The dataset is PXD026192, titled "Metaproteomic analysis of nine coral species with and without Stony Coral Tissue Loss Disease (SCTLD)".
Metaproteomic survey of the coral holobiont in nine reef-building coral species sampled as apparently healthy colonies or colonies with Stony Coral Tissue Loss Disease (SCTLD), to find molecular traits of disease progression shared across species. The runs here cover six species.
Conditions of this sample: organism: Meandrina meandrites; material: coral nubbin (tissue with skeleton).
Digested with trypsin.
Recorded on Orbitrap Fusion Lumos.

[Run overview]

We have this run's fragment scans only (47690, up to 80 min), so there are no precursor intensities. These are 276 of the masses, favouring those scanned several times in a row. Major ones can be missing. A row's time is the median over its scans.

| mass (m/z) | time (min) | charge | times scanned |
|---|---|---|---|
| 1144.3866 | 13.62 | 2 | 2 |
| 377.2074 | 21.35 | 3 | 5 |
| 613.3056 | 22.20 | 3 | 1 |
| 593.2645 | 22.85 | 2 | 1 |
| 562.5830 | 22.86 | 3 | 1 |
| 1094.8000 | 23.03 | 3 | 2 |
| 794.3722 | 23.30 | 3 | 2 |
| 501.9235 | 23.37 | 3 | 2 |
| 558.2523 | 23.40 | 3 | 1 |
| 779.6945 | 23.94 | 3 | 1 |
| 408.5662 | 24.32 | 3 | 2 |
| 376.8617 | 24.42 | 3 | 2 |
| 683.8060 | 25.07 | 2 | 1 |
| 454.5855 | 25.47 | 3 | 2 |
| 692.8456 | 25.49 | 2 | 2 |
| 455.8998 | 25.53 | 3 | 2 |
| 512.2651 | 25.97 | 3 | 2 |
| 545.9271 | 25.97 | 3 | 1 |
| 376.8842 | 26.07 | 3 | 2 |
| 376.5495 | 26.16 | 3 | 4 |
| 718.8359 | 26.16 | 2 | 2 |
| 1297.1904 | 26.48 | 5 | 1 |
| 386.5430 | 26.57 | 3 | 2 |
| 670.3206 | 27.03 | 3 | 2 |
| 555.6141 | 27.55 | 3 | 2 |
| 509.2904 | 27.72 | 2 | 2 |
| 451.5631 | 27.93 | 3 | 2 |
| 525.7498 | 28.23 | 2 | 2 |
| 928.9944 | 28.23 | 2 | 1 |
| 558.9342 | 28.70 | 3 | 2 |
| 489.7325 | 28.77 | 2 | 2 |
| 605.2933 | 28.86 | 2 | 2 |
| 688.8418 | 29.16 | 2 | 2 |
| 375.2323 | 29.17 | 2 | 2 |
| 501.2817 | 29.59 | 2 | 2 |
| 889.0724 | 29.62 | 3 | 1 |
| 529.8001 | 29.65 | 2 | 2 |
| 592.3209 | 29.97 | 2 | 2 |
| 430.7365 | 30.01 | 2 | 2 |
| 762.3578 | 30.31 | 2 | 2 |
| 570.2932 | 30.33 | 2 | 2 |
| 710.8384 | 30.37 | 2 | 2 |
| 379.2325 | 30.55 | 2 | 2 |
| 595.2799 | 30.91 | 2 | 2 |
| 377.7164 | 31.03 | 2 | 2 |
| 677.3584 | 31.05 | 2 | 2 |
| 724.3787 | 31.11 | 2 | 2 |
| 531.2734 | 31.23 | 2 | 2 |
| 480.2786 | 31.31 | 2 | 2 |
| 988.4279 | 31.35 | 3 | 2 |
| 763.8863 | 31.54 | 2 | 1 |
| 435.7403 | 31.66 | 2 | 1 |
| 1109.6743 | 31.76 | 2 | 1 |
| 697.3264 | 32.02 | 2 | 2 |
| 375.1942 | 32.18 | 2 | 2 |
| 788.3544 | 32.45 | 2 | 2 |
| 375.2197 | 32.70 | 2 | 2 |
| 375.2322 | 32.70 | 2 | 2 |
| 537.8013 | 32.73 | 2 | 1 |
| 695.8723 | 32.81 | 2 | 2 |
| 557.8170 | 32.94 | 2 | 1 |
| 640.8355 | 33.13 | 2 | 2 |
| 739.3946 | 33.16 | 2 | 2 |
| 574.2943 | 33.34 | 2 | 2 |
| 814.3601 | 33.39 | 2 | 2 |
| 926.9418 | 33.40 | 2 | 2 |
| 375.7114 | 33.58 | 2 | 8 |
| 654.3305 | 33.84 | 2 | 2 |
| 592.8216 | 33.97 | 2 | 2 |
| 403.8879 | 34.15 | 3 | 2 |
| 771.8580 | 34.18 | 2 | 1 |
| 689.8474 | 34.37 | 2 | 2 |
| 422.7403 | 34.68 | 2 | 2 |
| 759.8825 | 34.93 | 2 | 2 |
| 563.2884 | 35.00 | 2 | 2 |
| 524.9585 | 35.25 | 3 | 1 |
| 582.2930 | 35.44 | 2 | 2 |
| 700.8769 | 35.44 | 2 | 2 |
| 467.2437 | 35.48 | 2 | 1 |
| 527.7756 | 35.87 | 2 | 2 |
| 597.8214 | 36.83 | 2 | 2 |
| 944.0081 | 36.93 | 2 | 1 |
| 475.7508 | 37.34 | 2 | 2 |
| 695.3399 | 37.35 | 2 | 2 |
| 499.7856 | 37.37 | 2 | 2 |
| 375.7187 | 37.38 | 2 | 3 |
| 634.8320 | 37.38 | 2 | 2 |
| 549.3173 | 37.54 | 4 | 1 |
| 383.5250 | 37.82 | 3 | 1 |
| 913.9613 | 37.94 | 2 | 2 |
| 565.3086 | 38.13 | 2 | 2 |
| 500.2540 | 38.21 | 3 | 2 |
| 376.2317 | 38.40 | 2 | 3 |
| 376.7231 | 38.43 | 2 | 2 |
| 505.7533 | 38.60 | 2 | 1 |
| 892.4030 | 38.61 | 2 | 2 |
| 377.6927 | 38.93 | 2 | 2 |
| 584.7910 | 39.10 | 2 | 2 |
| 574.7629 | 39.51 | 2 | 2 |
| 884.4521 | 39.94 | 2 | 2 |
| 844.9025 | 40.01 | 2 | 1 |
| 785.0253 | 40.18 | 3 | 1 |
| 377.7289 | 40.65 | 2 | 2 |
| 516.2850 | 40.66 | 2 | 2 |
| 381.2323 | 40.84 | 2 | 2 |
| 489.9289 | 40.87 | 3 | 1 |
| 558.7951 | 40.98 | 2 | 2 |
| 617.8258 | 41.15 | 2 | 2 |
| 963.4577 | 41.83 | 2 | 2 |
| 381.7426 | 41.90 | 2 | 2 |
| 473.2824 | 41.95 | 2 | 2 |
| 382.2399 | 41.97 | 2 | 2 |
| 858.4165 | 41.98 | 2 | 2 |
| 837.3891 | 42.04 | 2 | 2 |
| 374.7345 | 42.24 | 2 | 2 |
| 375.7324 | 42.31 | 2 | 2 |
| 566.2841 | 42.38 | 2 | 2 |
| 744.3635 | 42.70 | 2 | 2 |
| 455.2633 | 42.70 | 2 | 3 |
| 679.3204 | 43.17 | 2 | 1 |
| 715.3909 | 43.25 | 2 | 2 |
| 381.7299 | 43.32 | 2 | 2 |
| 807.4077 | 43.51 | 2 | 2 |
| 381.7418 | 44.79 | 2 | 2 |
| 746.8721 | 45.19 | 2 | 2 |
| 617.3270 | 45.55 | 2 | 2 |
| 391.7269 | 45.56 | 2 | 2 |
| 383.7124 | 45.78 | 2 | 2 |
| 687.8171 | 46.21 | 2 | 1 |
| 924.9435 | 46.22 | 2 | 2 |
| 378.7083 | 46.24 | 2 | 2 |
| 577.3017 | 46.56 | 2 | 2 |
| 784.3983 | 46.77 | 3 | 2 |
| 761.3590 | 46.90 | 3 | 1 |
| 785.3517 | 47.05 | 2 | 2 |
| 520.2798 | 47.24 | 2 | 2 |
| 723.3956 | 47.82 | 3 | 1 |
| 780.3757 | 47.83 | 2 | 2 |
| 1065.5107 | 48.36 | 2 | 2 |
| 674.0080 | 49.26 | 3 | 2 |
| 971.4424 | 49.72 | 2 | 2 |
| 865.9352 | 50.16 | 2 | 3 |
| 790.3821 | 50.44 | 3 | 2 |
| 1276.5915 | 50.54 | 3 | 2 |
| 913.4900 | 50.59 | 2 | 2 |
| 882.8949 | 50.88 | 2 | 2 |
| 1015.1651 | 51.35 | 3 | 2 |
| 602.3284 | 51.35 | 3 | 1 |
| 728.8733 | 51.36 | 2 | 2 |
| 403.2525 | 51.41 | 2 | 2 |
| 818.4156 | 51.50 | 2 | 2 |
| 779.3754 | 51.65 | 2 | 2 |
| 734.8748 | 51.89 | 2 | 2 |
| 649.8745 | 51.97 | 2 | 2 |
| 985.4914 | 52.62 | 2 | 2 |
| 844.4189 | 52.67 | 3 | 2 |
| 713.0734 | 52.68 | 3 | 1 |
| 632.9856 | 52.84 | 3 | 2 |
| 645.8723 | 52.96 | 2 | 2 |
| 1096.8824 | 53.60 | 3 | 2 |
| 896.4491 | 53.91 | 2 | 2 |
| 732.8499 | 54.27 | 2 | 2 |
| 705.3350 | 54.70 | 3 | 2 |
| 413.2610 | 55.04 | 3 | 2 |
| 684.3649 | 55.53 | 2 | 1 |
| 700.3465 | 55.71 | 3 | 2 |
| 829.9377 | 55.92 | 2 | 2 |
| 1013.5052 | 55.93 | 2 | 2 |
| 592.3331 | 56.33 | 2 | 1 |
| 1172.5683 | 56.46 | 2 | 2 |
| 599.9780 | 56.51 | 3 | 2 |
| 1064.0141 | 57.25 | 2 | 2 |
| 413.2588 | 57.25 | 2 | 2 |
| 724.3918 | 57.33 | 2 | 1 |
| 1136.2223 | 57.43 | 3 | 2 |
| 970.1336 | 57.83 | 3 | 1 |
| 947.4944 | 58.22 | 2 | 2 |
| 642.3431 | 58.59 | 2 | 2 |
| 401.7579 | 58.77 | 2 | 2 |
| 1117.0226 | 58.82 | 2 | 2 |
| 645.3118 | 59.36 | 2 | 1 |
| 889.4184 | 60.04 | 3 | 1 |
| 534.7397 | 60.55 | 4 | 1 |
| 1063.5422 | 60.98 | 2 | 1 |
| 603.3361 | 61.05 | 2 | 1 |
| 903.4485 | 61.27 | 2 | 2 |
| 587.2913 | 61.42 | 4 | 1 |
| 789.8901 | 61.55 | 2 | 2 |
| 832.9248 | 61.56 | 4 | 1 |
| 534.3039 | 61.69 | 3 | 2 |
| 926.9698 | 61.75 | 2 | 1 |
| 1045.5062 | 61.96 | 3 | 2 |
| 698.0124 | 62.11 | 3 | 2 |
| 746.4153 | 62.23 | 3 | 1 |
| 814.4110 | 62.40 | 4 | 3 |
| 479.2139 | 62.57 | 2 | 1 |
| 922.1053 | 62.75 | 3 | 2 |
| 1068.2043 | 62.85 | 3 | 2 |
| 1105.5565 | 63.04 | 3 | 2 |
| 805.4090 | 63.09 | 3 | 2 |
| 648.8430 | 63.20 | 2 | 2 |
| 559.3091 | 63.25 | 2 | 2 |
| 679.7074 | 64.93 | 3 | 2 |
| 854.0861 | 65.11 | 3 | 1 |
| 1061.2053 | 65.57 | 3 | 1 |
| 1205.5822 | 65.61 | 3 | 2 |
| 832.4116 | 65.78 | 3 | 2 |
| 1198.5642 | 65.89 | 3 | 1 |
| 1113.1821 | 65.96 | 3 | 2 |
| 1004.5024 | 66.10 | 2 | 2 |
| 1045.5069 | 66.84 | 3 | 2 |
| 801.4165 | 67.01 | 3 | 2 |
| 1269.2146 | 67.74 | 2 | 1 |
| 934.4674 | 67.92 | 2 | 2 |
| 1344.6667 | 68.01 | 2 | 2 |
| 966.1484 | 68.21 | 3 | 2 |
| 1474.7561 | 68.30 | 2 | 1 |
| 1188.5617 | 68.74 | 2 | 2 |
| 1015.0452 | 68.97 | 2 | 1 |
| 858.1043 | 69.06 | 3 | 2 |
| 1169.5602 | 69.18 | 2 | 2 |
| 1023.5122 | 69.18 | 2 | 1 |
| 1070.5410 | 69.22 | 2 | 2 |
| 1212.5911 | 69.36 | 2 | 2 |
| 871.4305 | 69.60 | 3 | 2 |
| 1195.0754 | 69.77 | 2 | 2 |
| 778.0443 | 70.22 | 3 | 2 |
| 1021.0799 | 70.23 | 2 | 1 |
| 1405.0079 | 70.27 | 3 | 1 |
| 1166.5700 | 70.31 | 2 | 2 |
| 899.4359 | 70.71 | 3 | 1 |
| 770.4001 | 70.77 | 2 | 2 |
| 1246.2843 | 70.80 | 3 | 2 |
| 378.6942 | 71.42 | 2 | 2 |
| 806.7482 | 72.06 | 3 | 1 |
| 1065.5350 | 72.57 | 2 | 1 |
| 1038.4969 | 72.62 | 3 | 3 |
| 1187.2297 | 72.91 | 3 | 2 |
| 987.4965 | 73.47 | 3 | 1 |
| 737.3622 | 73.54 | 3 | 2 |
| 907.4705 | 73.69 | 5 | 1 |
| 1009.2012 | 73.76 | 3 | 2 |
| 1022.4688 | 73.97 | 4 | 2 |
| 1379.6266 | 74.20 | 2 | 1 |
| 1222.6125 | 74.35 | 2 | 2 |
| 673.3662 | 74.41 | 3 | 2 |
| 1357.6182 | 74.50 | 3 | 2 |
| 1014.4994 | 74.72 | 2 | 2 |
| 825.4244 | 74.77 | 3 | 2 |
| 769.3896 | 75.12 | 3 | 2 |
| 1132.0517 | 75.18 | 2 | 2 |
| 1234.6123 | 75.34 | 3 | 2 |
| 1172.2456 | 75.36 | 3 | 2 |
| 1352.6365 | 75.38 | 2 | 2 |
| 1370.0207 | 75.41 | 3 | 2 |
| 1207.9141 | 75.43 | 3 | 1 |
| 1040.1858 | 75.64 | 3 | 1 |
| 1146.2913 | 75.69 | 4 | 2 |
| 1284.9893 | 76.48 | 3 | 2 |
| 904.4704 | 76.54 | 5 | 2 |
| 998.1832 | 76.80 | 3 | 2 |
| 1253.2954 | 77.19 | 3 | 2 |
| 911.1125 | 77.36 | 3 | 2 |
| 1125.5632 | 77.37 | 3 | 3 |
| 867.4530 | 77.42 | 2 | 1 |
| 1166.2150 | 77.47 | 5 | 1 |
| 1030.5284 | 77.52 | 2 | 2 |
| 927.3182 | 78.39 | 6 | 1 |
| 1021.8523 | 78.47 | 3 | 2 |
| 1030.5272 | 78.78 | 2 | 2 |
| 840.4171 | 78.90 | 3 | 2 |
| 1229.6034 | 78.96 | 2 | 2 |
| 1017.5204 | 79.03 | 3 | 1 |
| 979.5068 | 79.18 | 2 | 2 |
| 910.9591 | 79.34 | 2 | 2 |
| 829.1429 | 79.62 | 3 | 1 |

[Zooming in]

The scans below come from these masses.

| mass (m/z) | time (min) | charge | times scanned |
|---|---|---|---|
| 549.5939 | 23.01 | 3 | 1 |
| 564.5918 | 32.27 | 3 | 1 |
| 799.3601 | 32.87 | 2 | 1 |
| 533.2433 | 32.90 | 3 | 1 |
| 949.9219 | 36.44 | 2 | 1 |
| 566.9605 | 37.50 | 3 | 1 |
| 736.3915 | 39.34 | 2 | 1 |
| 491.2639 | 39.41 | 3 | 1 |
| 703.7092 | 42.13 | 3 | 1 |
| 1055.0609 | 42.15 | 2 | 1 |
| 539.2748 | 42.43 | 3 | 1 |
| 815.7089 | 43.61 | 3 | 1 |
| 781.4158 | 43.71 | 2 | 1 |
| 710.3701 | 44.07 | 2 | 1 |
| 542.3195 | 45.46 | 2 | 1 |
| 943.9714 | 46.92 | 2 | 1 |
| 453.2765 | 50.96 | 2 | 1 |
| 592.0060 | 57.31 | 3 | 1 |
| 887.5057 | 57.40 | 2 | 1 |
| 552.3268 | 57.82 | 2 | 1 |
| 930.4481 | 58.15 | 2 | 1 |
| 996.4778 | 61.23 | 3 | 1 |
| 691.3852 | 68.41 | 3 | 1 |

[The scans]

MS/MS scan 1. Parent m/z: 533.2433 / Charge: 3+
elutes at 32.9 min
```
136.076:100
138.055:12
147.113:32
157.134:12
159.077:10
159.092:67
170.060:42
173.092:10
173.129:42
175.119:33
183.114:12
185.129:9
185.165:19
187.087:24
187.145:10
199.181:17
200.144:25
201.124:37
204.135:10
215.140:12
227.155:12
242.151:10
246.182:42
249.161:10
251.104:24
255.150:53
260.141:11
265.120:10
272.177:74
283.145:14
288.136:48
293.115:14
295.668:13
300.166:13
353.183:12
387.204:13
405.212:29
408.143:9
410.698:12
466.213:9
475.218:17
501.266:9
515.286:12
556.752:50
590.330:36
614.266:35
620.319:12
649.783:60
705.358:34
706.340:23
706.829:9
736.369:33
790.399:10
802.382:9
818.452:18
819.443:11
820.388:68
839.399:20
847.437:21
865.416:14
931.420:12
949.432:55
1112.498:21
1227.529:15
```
Best candidate: WLADYEDDGKTER
Reliability: 0.99
Ions assigned: immonium Y (136.076), int(LA-CO) (157.134), immonium W (159.092), y1 (175.119), int(LA) (185.129), int(YE-CO) (265.120), a2 (272.177), int(YE) (293.115), y5 2+ (295.668), y6 2+ (353.183), y3-H2O (387.204), y3 (405.212), int(DYE) (408.143), y7 2+ (410.698), y8-H2O 2+ (466.213), y8 2+ (475.218), y9 2+ (556.752), y5 (590.330), y10 2+ (614.266), y11 2+ (649.783), y6 (705.358), y7-H2O (802.382), y7 (820.388), y8-H2O (931.420), y8 (949.432), y9 (1112.498), y10 (1227.529)

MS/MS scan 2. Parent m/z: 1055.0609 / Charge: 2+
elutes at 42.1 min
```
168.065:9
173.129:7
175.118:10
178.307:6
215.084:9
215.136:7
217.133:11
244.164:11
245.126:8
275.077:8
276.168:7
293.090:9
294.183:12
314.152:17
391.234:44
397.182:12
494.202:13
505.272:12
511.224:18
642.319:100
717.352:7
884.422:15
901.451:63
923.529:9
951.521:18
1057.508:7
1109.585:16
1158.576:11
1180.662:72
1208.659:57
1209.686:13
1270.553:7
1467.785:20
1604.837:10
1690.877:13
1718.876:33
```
Best candidate: IQREDPLVTGVPGNQNPFK
Reliability: 0.90
Ions assigned: int(PF-CO) (217.133), int(PF) (245.126), y2-H2O (276.168), y2 (294.183), y3 (391.234), int(PGNQ) (397.182), y4 (505.272), int(PGNQN) (511.224), b5 (642.319), y8-NH3 (884.422), y8 (901.451), a8 (923.529), b8 (951.521), b10 (1109.585), y11 (1158.576), a11 (1180.662), b11 (1208.659), y14 (1467.785), b15 (1604.837), a16 (1690.877), b16 (1718.876)

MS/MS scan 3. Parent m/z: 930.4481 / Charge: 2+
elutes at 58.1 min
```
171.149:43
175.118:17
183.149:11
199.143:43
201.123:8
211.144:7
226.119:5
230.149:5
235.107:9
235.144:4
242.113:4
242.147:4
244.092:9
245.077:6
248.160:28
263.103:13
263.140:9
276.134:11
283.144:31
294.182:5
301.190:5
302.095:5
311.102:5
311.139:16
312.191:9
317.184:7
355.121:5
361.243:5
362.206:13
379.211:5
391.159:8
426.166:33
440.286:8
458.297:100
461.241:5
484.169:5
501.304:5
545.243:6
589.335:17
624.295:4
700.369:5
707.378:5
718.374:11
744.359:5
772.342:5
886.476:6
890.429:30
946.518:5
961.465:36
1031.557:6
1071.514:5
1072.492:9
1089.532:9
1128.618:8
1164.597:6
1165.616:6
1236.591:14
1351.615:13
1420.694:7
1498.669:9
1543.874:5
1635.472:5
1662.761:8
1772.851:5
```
Best candidate: VVYFDFQAGDEMPLTK
Reliability: 0.99
Ions assigned: a2 (171.149), int(PL-CO) (183.149), b2 (199.143), int(PL) (211.144), y2-H2O (230.149), int(FD-CO) (235.107), int(VY-CO) (235.144), int(AGD) (244.092), int(DE) (245.077), y2 (248.160), int(FD) (263.103), int(VY) (263.140), int(FQ) (276.134), int(YF-CO) (283.144), int(PLT-H2O) (294.182), int(GDE) (302.095), int(YF) (311.139), int(PLT) (312.191), y3 (361.243), b3 (362.206), int(DFQ) (391.159), int(YFD) (426.166), y4-H2O (440.286), y4 (458.297), y5 (589.335), b5 (624.295), y6-H2O (700.369), y6 (718.374), y8 (890.429), y9 (961.465), y10-H2O (1071.514), y10-NH3 (1072.492), y10 (1089.532), y11 (1236.591), y12 (1351.615), y13 (1498.669)

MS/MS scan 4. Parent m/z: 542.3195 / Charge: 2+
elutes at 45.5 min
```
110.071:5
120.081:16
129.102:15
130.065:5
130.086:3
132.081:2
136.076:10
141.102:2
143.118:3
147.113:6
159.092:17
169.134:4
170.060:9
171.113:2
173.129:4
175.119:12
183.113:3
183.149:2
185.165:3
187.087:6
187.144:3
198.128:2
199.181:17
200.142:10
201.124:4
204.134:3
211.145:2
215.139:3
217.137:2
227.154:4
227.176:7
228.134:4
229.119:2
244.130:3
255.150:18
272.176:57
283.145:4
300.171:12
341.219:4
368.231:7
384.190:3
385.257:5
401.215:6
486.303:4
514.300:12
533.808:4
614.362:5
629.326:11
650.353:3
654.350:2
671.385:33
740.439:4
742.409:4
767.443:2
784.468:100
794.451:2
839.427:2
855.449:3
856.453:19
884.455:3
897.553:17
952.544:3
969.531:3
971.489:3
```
Best candidate: WLLGQTPIR
Reliability: 0.99
Ions assigned: int(LG-CO) (143.118), immonium W (159.092), int(LG) (171.113), y1 (175.119), int(PI-CO) (183.149), int(LL-CO) (199.181), int(PI) (211.145), int(LL) (227.176), a2 (272.176), b2 (300.171), y3-NH3 (368.231), int(GQTP) (384.190), y3 (385.257), y4 (486.303), p-NH3 2+ (533.808), y5 (614.362), y6 (671.385), y7-NH3 (767.443), y7 (784.468), y8 (897.553)

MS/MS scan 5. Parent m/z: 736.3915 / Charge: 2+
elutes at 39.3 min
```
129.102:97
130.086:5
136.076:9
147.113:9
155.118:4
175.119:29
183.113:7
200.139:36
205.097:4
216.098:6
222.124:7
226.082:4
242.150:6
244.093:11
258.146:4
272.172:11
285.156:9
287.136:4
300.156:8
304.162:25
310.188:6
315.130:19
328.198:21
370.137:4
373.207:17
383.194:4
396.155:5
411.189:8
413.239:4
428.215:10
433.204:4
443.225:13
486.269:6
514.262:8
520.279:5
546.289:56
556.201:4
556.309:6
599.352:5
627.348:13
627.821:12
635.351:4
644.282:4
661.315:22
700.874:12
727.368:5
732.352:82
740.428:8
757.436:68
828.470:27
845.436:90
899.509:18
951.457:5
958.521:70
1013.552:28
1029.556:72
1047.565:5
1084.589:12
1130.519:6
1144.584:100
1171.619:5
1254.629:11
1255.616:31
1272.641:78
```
Best candidate: AKQDALIADLEER
Reliability: 0.99
Ions assigned: y1 (175.119), b2-NH3 (183.113), b2 (200.139), int(QD-CO) (216.098), int(QD) (244.093), y2-NH3 (287.136), int(DAL) (300.156), y2 (304.162), b3-H2O (310.188), int(QDA) (315.130), b3 (328.198), int(DALI) (413.239), int(QDAL) (428.215), y3 (433.204), b4 (443.225), a5 (486.269), b5 (514.262), y4 (546.289), a6 (599.352), b6 (627.348), y11-H2O 2+ (627.821), y5 (661.315), y12 2+ (700.874), y6 (732.352), b7 (740.428), y7 (845.436), y8 (958.521), y9 (1029.556), y10 (1144.584), y11-H2O (1254.629), y11-NH3 (1255.616), y11 (1272.641)

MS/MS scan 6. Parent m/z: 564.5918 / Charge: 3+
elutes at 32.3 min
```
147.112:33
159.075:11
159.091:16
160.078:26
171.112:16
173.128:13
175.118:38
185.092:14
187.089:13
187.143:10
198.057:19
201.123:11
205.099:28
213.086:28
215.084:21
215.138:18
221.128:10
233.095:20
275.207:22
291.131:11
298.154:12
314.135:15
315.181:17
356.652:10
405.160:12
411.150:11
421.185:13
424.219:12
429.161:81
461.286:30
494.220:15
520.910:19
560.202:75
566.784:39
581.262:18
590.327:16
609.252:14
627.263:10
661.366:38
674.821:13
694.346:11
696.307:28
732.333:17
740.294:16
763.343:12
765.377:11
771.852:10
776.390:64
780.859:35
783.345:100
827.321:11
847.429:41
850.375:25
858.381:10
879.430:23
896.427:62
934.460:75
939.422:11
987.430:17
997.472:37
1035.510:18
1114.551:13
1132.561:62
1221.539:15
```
Best candidate: MPDTDPTASDAEWKK
Reliability: 0.85
Other possibilities: MPDTDPTSADAEWKK 0.15
The order of two neighbouring residues is in doubt.
Ions assigned (first sequence): y1 (147.112), immonium W (159.091), y2 (275.207), int(PDT) (314.135), int(PDTD) (429.161), y3 (461.286), y14 3+ (520.910), b5 (560.202), y10 2+ (566.784), y4 (590.327), int(PDTDPT) (627.263), y5 (661.366), y12 2+ (674.821), y13 2+ (732.333), b7-H2O (740.294), y14-H2O 2+ (771.852), y6 (776.390), y14 2+ (780.859), y8 (934.460), y9 (1035.510), y10-H2O (1114.551), y10 (1132.561)

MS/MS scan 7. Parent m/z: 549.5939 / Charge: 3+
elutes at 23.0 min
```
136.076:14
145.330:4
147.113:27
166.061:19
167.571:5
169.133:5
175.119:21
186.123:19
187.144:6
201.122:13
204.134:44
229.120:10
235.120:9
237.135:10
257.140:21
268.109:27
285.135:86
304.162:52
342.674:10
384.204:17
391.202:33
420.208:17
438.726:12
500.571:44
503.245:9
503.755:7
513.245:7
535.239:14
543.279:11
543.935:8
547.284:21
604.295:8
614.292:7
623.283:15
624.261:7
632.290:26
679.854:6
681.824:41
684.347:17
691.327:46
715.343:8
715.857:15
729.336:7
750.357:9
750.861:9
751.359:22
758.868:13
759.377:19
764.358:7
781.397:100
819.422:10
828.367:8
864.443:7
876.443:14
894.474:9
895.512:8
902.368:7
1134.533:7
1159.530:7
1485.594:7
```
Best candidate: FHVEEEGKGVDSEGK
Reliability: 0.99
Ions assigned: y1 (147.113), y2-H2O (186.123), int(VE-CO) (201.122), y2 (204.134), int(VE) (229.120), int(HV) (237.135), a2 (257.140), b2 (285.135), b3 (384.204), y4 (420.208), y9 2+ (438.726), y14 3+ (500.571), y10 2+ (503.245), b4 (513.245), y5 (535.239), b11 2+ (614.292), y12-H2O 2+ (623.283), y12 2+ (632.290), y13 2+ (681.824), y7 (691.327), y14 2+ (750.357), y14 2+ isotope (750.861), y8 (819.422), b7 (828.367), y9 (876.443), y11 (1134.533)

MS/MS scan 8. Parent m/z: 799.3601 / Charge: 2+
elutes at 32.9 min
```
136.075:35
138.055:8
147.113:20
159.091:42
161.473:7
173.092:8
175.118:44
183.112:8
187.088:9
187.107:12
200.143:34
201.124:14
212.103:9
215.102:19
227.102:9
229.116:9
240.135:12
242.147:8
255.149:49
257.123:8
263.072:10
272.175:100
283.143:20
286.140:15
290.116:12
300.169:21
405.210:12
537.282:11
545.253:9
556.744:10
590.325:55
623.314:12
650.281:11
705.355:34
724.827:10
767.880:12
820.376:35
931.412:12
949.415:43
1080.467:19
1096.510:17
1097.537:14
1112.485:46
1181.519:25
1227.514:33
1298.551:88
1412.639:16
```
Same neutral mass as scan 1, at another charge and at about the same time. Shared peaks include that scan's y3, y5, y6, y7, y8, y9, y9 2+ and y10.
Best candidate: WLADYEDDGKTER
Reliability: 0.99
Ions assigned: immonium Y (136.075), immonium W (159.091), y1 (175.118), a2 (272.175), b2 (300.169), y3 (405.210), y9 2+ (556.744), y5 (590.325), y6 (705.355), y7 (820.376), y8-H2O (931.412), y8 (949.415), y9 (1112.485), y10 (1227.514), y11 (1298.551)

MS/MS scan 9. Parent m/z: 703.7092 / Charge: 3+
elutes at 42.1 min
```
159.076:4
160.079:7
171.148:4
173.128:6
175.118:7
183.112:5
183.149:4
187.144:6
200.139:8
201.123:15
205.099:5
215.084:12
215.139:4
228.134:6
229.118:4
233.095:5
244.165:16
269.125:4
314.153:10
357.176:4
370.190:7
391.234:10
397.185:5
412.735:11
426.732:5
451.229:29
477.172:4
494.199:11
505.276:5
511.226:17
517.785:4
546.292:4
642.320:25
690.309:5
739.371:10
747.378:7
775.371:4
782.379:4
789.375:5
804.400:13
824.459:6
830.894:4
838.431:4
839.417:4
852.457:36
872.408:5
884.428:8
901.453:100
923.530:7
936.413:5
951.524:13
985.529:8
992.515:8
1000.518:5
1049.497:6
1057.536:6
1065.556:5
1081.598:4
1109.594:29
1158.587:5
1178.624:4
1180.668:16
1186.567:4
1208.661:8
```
Same neutral mass as scan 2, in a different charge state and at about the same time. Recurring here: that scan's b5, b8, b10, b11, y3, y4, y8 and y11.
Best candidate: IQREDPLVTGVPGNQNPFK
Reliability: 0.98
Ions assigned: int(TG) (159.076), int(VT-CO) (173.128), int(VT-H2O) (183.112), int(VT) (201.123), int(PGN) (269.125), b6 2+ (370.190), y3 (391.234), int(PGNQ) (397.185), b7 2+ (426.732), y8 2+ (451.229), y4 (505.276), int(PGNQN) (511.226), b9-H2O 2+ (517.785), b10-H2O 2+ (546.292), b5 (642.320), b6 (739.371), y6 (747.378), y7 (804.400), a7 (824.459), b7 (852.457), y8-NH3 (884.428), y8 (901.453), a8 (923.530), b8 (951.524), y9 (1000.518), y10 (1057.536), a10 (1081.598), b10 (1109.594), y11 (1158.587), a11 (1180.668), b11 (1208.661)

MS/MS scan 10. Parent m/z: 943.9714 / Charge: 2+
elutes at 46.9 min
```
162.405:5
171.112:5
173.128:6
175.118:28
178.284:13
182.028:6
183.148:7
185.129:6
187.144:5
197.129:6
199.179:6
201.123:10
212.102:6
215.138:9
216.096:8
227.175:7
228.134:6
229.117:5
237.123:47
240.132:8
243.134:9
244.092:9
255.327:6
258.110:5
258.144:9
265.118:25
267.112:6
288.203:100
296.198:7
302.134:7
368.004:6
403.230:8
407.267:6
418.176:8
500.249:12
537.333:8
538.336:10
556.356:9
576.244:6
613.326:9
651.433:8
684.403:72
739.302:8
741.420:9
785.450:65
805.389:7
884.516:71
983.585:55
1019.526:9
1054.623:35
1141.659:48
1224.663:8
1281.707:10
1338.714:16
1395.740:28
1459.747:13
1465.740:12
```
Best candidate: TYYGGGM[+15.9949]SAVVTPIADIR
Reliability: 0.99
Ions assigned: int(AV) (171.112), int(VT-CO) (173.128), y1 (175.118), int(IA) (185.129), int(VT) (201.123), int(DI) (229.117), a2 (237.123), int(SAV-H2O) (240.132), int(SAV) (258.144), b2 (265.118), y2 (288.203), y3 (403.230), y6 (684.403), y7 (785.450), y8 (884.516), y9 (983.585), y10 (1054.623), y11 (1141.659), y13-CH4SO (1281.707), y15 (1459.747)

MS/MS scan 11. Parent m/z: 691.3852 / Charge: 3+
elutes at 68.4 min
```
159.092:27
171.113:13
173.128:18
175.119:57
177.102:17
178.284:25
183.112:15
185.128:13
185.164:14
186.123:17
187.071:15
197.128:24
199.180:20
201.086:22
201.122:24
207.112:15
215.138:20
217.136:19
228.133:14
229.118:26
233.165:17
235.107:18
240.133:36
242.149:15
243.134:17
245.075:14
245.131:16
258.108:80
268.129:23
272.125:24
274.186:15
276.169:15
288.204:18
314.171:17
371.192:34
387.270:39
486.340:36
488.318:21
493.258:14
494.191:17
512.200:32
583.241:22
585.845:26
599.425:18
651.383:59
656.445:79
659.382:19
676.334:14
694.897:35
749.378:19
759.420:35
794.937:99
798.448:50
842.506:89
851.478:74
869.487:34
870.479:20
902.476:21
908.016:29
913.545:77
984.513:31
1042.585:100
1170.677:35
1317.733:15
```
Best candidate: no reliable match

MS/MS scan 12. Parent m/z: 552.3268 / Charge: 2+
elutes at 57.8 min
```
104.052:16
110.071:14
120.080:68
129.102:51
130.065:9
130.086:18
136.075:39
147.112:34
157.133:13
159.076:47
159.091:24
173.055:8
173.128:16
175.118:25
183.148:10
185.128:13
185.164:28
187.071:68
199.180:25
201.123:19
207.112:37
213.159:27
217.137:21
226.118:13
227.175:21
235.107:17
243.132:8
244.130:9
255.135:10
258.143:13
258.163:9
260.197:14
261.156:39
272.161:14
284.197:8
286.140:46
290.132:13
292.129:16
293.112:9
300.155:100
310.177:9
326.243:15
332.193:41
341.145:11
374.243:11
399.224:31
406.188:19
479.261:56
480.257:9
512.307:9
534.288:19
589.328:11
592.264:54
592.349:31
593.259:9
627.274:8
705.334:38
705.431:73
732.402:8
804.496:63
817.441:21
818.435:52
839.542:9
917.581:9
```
Best candidate: DAVLLLFANK
Reliability: 0.98
Ions assigned: immonium F (120.080), y1-H2O (129.102), y1-NH3 (130.086), y1 (147.112), a2 (159.076), b2 (187.071), y2-NH3 (244.130), a3 (258.143), y2 (261.156), int(AVL) (284.197), b3 (286.140), int(VLL) (326.243), y3 (332.193), int(LLF) (374.243), b4 (399.224), y4 (479.261), b5 (512.307), y5 (592.349), y6 (705.431), y8 (917.581)

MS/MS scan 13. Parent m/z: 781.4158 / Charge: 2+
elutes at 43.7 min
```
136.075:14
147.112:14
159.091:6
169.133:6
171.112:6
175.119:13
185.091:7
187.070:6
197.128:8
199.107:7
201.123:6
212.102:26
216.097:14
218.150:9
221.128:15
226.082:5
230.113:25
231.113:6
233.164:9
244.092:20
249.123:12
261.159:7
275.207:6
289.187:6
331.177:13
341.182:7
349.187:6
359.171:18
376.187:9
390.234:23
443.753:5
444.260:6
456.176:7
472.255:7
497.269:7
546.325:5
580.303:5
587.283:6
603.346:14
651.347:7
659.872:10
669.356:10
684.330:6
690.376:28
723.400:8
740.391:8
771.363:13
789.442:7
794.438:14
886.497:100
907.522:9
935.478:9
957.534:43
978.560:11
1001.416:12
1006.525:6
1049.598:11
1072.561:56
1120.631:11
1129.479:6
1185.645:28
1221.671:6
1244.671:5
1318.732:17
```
Best candidate: GATFLDAPVSGGVTAAK
Reliability: 0.99
Ions assigned: y1 (147.112), int(PV-CO) (169.133), int(DA) (187.070), int(PV) (197.128), y2-NH3 (201.123), b3-H2O (212.102), y2 (218.150), int(TF-CO) (221.128), b3 (230.113), int(TF-H2O) (231.113), int(FL-CO) (233.164), int(TF) (249.123), int(FL) (261.159), y3 (289.187), int(PVSG) (341.182), b4-H2O (359.171), int(FLD) (376.187), y4 (390.234), y10 2+ (443.753), b5-H2O (472.255), int(PVSGGV) (497.269), y6 (546.325), b6-H2O (587.283), y7 (603.346), y8 (690.376), y9 (789.442), y10 (886.497), y11 (957.534), y12 (1072.561), y13 (1185.645)

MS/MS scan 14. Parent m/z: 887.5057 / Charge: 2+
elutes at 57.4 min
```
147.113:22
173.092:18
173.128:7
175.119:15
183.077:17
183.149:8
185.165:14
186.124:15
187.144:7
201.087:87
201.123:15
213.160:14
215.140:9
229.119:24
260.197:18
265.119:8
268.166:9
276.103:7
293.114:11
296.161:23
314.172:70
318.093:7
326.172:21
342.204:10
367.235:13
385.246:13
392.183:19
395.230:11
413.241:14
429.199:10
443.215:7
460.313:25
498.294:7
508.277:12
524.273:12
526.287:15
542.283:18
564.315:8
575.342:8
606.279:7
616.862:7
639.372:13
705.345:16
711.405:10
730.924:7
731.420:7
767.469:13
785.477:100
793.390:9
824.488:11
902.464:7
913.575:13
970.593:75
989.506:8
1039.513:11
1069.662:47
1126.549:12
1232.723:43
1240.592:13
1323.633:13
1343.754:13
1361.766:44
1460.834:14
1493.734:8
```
Best candidate: EALVEYVGKPLDSLLK
Reliability: 0.99
Ions assigned: y1 (147.113), a2 (173.092), int(SL-CO) (173.128), b2-H2O (183.077), int(LV-CO) (185.165), int(GK) (186.124), b2 (201.087), int(SL) (201.123), int(LV) (213.160), int(VE) (229.119), y2 (260.197), int(EY-CO) (265.119), int(EY) (293.114), b3-H2O (296.161), b3 (314.172), int(PLD) (326.172), int(LVE) (342.204), a4 (385.246), int(VEY) (392.183), b4-H2O (395.230), b4 (413.241), y4 (460.313), b5-H2O (524.273), int(PLDSL) (526.287), b5 (542.283), y5 (575.342), y11 2+ (616.862), int(PLDSLL) (639.372), b6 (705.345), y13 2+ (730.924), y13 2+ isotope (731.420), y7-H2O (767.469), y7 (785.477), y8 (913.575), y9 (970.593), y10 (1069.662), y11 (1232.723), y12-H2O (1343.754), y12 (1361.766), y13 (1460.834)

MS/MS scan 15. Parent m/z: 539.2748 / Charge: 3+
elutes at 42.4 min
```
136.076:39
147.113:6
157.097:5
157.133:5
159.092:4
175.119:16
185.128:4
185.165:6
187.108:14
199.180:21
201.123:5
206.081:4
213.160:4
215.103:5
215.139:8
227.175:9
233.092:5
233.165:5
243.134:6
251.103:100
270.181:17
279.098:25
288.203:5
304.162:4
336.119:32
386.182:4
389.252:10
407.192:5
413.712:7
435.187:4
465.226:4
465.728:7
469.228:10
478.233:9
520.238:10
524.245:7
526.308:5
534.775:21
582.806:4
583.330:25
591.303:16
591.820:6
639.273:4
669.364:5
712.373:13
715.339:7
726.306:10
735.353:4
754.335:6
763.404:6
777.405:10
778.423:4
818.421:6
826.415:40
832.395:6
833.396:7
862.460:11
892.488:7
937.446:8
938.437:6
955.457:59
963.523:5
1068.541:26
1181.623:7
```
Best candidate: DYGVLLENEGHTLR
Reliability: 0.99
Ions assigned: immonium Y (136.076), int(GV) (157.097), y1 (175.119), int(VL-CO) (185.165), int(LL-CO) (199.180), int(VL) (213.160), int(TL) (215.139), int(LL) (227.175), int(LE) (243.134), a2 (251.103), int(GVL) (270.181), b2 (279.098), y2 (288.203), b3 (336.119), y3 (389.252), a4 (407.192), y7 2+ (413.712), b4 (435.187), y8-H2O 2+ (469.228), y8 2+ (478.233), y4 (526.308), y9 2+ (534.775), y10-NH3 2+ (582.806), y5 (583.330), y12 2+ (669.364), y6 (712.373), y7 (826.415), y8-H2O (937.446), y8-NH3 (938.437), y8 (955.457), y9 (1068.541), y10 (1181.623)

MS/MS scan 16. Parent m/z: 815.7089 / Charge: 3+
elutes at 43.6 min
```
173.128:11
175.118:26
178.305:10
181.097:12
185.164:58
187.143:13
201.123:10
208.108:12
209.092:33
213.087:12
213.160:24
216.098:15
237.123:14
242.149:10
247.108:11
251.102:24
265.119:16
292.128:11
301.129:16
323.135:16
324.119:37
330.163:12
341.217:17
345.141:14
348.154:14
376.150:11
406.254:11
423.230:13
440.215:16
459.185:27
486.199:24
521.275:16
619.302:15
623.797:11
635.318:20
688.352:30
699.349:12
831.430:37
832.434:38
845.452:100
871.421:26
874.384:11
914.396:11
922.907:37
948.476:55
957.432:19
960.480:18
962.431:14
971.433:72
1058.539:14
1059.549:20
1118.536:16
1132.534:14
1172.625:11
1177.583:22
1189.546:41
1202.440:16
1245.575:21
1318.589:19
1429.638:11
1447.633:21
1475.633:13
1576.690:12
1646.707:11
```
Best candidate: VLQYTTYEEEGGDDPLNDMKK
Reliability: 0.99
Ions assigned: a2 (185.164), b2 (213.160), b3 (341.217), y3 (406.254), y7 2+ (423.230), int(DPLN) (440.215), y4 (521.275), y5 (635.318), int(PLNDMK) (699.349), y7 (845.452), y8 (960.480), y17 2+ (971.433), y10 (1132.534), y11 (1189.546), y12 (1318.589), y13-H2O (1429.638), y13 (1447.633), y14 (1576.690)

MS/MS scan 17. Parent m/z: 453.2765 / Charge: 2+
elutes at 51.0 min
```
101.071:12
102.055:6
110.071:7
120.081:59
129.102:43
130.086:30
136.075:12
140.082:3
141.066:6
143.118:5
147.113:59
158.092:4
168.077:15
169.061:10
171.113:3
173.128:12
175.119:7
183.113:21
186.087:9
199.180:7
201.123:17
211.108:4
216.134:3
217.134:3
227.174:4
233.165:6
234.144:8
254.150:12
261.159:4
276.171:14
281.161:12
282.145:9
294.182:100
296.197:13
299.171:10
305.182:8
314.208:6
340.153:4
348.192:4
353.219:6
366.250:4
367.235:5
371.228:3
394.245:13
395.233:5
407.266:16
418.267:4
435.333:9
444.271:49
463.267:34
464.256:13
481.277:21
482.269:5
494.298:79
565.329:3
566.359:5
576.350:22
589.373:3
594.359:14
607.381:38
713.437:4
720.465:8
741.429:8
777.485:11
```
Best candidate: QGLLSIFK
Reliability: 0.99
Ions assigned: a1 (101.071), immonium F (120.081), y1-H2O (129.102), y1-NH3 (130.086), int(GL-CO) (143.118), y1 (147.113), a2 (158.092), b2-H2O (168.077), b2-NH3 (169.061), int(GL) (171.113), int(LS-CO) (173.128), int(LS-H2O) (183.113), b2 (186.087), int(LL-CO) (199.180), int(LS) (201.123), int(LL) (227.174), int(IF-CO) (233.165), int(IF) (261.159), y2-H2O (276.171), b3-H2O (281.161), b3-NH3 (282.145), y2 (294.182), int(LLS-H2O) (296.197), b3 (299.171), int(LLS) (314.208), int(SIF) (348.192), int(GLLS) (371.228), b4-H2O (394.245), b4-NH3 (395.233), y3 (407.266), p-H2O 2+ (444.271), b5-H2O (481.277), y4 (494.298), y5-H2O (589.373), b6-H2O (594.359), y5 (607.381), y6 (720.465), b7-H2O (741.429), y7 (777.485)

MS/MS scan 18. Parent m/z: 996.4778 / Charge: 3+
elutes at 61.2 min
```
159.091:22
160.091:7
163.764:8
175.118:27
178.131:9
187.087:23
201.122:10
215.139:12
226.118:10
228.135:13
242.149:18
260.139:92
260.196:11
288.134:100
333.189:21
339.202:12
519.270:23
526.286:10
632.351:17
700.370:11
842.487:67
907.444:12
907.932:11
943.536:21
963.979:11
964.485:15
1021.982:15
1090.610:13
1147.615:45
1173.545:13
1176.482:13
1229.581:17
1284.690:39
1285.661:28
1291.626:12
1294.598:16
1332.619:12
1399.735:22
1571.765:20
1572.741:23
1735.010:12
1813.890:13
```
Best candidate: TWLENTSNDLNQGDDHGFTPLLWSAR
Reliability: 0.90
Ions assigned: immonium W (159.091), y1 (175.118), int(LN) (228.135), y4 2+ (260.139), b2 (288.134), y3 (333.189), y4 (519.270), y5 (632.351), y12 2+ (700.370), y7 (842.487), y16 2+ (907.444), y8 (943.536), y17 2+ (963.979), y17 2+ isotope (964.485), y9 (1090.610), y10 (1147.615), y22 2+ (1229.581), y11 (1284.690), y12 (1399.735), y14 (1571.765), y16 (1813.890)

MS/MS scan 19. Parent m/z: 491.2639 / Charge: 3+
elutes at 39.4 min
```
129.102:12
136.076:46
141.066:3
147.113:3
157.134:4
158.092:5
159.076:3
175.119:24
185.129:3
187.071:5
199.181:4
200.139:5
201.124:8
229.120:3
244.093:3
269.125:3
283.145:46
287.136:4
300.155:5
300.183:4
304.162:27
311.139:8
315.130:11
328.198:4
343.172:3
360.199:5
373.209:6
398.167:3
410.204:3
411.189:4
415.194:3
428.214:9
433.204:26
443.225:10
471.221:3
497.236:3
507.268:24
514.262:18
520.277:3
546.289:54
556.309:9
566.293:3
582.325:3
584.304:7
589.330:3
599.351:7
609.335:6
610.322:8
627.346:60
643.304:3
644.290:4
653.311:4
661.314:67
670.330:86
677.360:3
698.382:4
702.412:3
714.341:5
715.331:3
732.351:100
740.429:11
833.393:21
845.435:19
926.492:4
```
The same neutral mass as scan 5, at another charge and at about the same time. Recurring here: scan 5's b7, y1, y2, y3, y4, y5, y6 and y7.
Best candidate: AKQDALIADLEER
Reliability: 0.98
Ions assigned: int(AL-CO) (157.134), y1-NH3 (158.092), int(DA-CO) (159.076), y1 (175.119), int(AL) (185.129), int(DA) (187.071), b2 (200.139), int(DL-CO) (201.124), int(DL) (229.120), int(QD) (244.093), y2-NH3 (287.136), int(DAL) (300.155), y2 (304.162), int(QDA) (315.130), b3 (328.198), y3-H2O (415.194), int(QDAL) (428.214), y3 (433.204), b4 (443.225), b5-NH3 (497.236), b5 (514.262), y4 (546.289), a6 (599.351), b6-H2O (609.335), b6-NH3 (610.322), b6 (627.346), y5-H2O (643.304), y5-NH3 (644.290), y5 (661.314), y6-H2O (714.341), y6-NH3 (715.331), y6 (732.351), b7 (740.429), y7 (845.435), b9 (926.492)

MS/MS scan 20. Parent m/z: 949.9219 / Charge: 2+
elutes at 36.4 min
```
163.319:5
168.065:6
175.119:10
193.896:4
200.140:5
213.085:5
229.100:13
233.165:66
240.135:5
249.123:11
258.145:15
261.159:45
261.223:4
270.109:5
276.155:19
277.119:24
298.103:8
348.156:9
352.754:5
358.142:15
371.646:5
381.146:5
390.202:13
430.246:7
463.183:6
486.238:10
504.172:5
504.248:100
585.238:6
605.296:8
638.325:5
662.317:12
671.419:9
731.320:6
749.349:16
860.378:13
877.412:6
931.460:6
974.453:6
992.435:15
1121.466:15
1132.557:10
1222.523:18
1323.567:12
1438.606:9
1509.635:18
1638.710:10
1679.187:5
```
Best candidate: IFEADTTEDQSGTPMEK
Reliability: 0.99
Ions assigned: int(PM) (229.100), a2 (233.165), int(FE-CO) (249.123), y2-H2O (258.145), b2 (261.159), y2 (276.155), int(FE) (277.119), int(FEA) (348.156), int(PME) (358.142), b3 (390.202), int(FEAD) (463.183), y4-H2O (486.238), y4 (504.248), y5 (605.296), y6 (662.317), y7 (749.349), y8-NH3 (860.378), y8 (877.412), y9 (992.435), y10 (1121.466), y11 (1222.523), y12 (1323.567), y13 (1438.606), y14 (1509.635)

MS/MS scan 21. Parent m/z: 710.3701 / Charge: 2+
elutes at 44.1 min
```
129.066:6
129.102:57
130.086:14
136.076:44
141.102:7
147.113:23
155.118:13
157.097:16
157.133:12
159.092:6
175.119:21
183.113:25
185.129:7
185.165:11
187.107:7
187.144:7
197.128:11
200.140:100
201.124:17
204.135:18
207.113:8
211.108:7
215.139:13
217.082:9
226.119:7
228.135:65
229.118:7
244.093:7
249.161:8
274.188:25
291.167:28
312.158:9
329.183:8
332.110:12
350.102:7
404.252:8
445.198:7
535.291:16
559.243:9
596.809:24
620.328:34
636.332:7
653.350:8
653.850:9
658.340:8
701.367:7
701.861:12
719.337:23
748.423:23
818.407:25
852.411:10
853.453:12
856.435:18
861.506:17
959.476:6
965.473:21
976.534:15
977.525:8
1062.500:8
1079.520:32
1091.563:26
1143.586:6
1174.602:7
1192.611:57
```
Best candidate: NLTDDLKSELSGK
Reliability: 0.99
Ions assigned: y1-H2O (129.102), y1-NH3 (130.086), y1 (147.113), int(LS-H2O) (183.113), y2-NH3 (187.107), int(LT-CO) (187.144), int(LT-H2O) (197.128), a2 (200.140), int(LS) (201.124), y2 (204.135), b2-NH3 (211.108), int(LT) (215.139), int(TD) (217.082), b2 (228.135), int(DL) (229.118), y3 (291.167), b3-NH3 (312.158), b3 (329.183), int(TDD) (332.110), y4 (404.252), int(LTDD) (445.198), b5 (559.243), y11 2+ (596.809), y6 (620.328), y12 2+ (653.350), y12 2+ isotope (653.850), p-H2O 2+ (701.367), p-NH3 2+ (701.861), y7 (748.423), y8 (861.506), y9 (976.534), y10 (1091.563), y11-H2O (1174.602), y11 (1192.611)

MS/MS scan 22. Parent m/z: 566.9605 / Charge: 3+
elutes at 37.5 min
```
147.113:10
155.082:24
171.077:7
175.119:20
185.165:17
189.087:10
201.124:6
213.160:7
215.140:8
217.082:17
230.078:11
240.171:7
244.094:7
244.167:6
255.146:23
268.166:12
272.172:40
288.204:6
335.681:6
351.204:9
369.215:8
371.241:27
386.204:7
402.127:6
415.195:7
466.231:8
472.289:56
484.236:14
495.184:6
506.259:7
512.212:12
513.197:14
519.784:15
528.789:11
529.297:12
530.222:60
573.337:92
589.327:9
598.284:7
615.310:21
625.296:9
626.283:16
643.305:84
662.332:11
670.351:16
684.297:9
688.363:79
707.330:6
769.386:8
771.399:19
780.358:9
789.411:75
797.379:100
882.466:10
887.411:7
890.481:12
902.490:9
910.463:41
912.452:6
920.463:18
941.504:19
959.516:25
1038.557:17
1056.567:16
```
Best candidate: KGDNDIPGLTDTTVPR
Reliability: 0.99
Ions assigned: int(PG) (155.082), y1 (175.119), int(TD-CO) (189.087), int(TV) (201.124), int(LT) (215.140), int(TD) (217.082), int(DN) (230.078), y2-NH3 (255.146), int(IPG) (268.166), y2 (272.172), y6-H2O 2+ (335.681), int(PGLT) (369.215), y3 (371.241), y7-H2O 2+ (386.204), int(GDND) (402.127), b4 (415.195), y4 (472.289), b10 2+ (506.259), b5-H2O (512.212), b5-NH3 (513.197), y10-H2O 2+ (519.784), y10 2+ (528.789), b5 (530.222), y5 (573.337), a6 (615.310), b6-H2O (625.296), b6-NH3 (626.283), b6 (643.305), y6-H2O (670.351), y6 (688.363), a8 (769.386), y7-H2O (771.399), b8-NH3 (780.358), y7 (789.411), b8 (797.379), a9 (882.466), y8 (902.490), b9 (910.463), y9-H2O (941.504), y9 (959.516), y10-H2O (1038.557), y10 (1056.567)

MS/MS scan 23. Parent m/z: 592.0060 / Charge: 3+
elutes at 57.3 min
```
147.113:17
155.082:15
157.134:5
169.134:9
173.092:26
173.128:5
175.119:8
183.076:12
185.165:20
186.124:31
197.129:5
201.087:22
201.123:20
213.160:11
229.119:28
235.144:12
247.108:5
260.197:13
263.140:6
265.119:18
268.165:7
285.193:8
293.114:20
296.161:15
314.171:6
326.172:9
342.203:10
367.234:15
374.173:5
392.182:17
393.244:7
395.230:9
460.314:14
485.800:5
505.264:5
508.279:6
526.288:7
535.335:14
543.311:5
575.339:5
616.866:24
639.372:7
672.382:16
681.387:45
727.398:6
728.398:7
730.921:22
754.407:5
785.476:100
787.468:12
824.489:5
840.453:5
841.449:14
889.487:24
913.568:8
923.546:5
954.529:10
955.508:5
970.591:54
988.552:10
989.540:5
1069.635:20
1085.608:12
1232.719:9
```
Same neutral mass as scan 14, in a different charge state and at about the same time. Recurring here: that scan's y4, y5, y7, y8, y9, y11, y11 2+ and y13 2+.
Best candidate: EALVEYVGKPLDSLLK
Reliability: 0.99
Ions assigned: y1 (147.113), a2 (173.092), int(SL-CO) (173.128), b2-H2O (183.076), int(LV-CO) (185.165), int(GK) (186.124), b2 (201.087), int(SL) (201.123), int(LV) (213.160), int(VE) (229.119), int(YV-CO) (235.144), y2 (260.197), int(YV) (263.140), int(EY-CO) (265.119), int(VGK) (285.193), int(EY) (293.114), b3-H2O (296.161), b3 (314.171), int(PLD) (326.172), int(LVE) (342.203), int(VEY-H2O) (374.173), int(VEY) (392.182), y7 2+ (393.244), b4-H2O (395.230), y4 (460.314), y9 2+ (485.800), int(LVEY) (505.264), int(PLDSL) (526.288), y10 2+ (535.335), y5 (575.339), y11 2+ (616.866), int(PLDSLL) (639.372), y12-H2O 2+ (672.382), y12 2+ (681.387), y13 2+ (730.921), y7 (785.476), y14 2+ (787.468), y8 (913.568), y9 (970.591), y11 (1232.719)

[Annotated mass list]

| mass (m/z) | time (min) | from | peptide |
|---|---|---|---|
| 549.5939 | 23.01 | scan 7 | FHVEEEGKGVDSEGK |
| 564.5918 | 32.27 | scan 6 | MPDTDPTASDAEWKK |
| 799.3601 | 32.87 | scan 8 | WLADYEDDGKTER |
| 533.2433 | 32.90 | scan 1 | WLADYEDDGKTER |
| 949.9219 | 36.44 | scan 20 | IFEADTTEDQSGTPMEK |
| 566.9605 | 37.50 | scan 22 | KGDNDIPGLTDTTVPR |
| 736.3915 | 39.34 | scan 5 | AKQDALIADLEER |
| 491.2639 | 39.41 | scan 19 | AKQDALIADLEER |
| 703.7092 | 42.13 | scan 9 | IQREDPLVTGVPGNQNPFK |
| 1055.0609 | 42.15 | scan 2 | IQREDPLVTGVPGNQNPFK |
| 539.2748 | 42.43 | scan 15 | DYGVLLENEGHTLR |
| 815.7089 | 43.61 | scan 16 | VLQYTTYEEEGGDDPLNDMKK |
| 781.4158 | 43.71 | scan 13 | GATFLDAPVSGGVTAAK |
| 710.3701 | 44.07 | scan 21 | NLTDDLKSELSGK |
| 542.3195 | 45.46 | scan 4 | WLLGQTPIR |
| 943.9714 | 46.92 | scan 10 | TYYGGGM[+15.9949]SAVVTPIADIR |
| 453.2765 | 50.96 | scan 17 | QGLLSIFK |
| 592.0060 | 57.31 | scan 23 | EALVEYVGKPLDSLLK |
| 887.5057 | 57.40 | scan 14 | EALVEYVGKPLDSLLK |
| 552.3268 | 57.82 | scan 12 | DAVLLLFANK |
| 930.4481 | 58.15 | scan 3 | VVYFDFQAGDEMPLTK |
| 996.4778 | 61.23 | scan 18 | TWLENTSNDLNQGDDHGFTPLLWSAR |
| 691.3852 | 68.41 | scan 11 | unknown |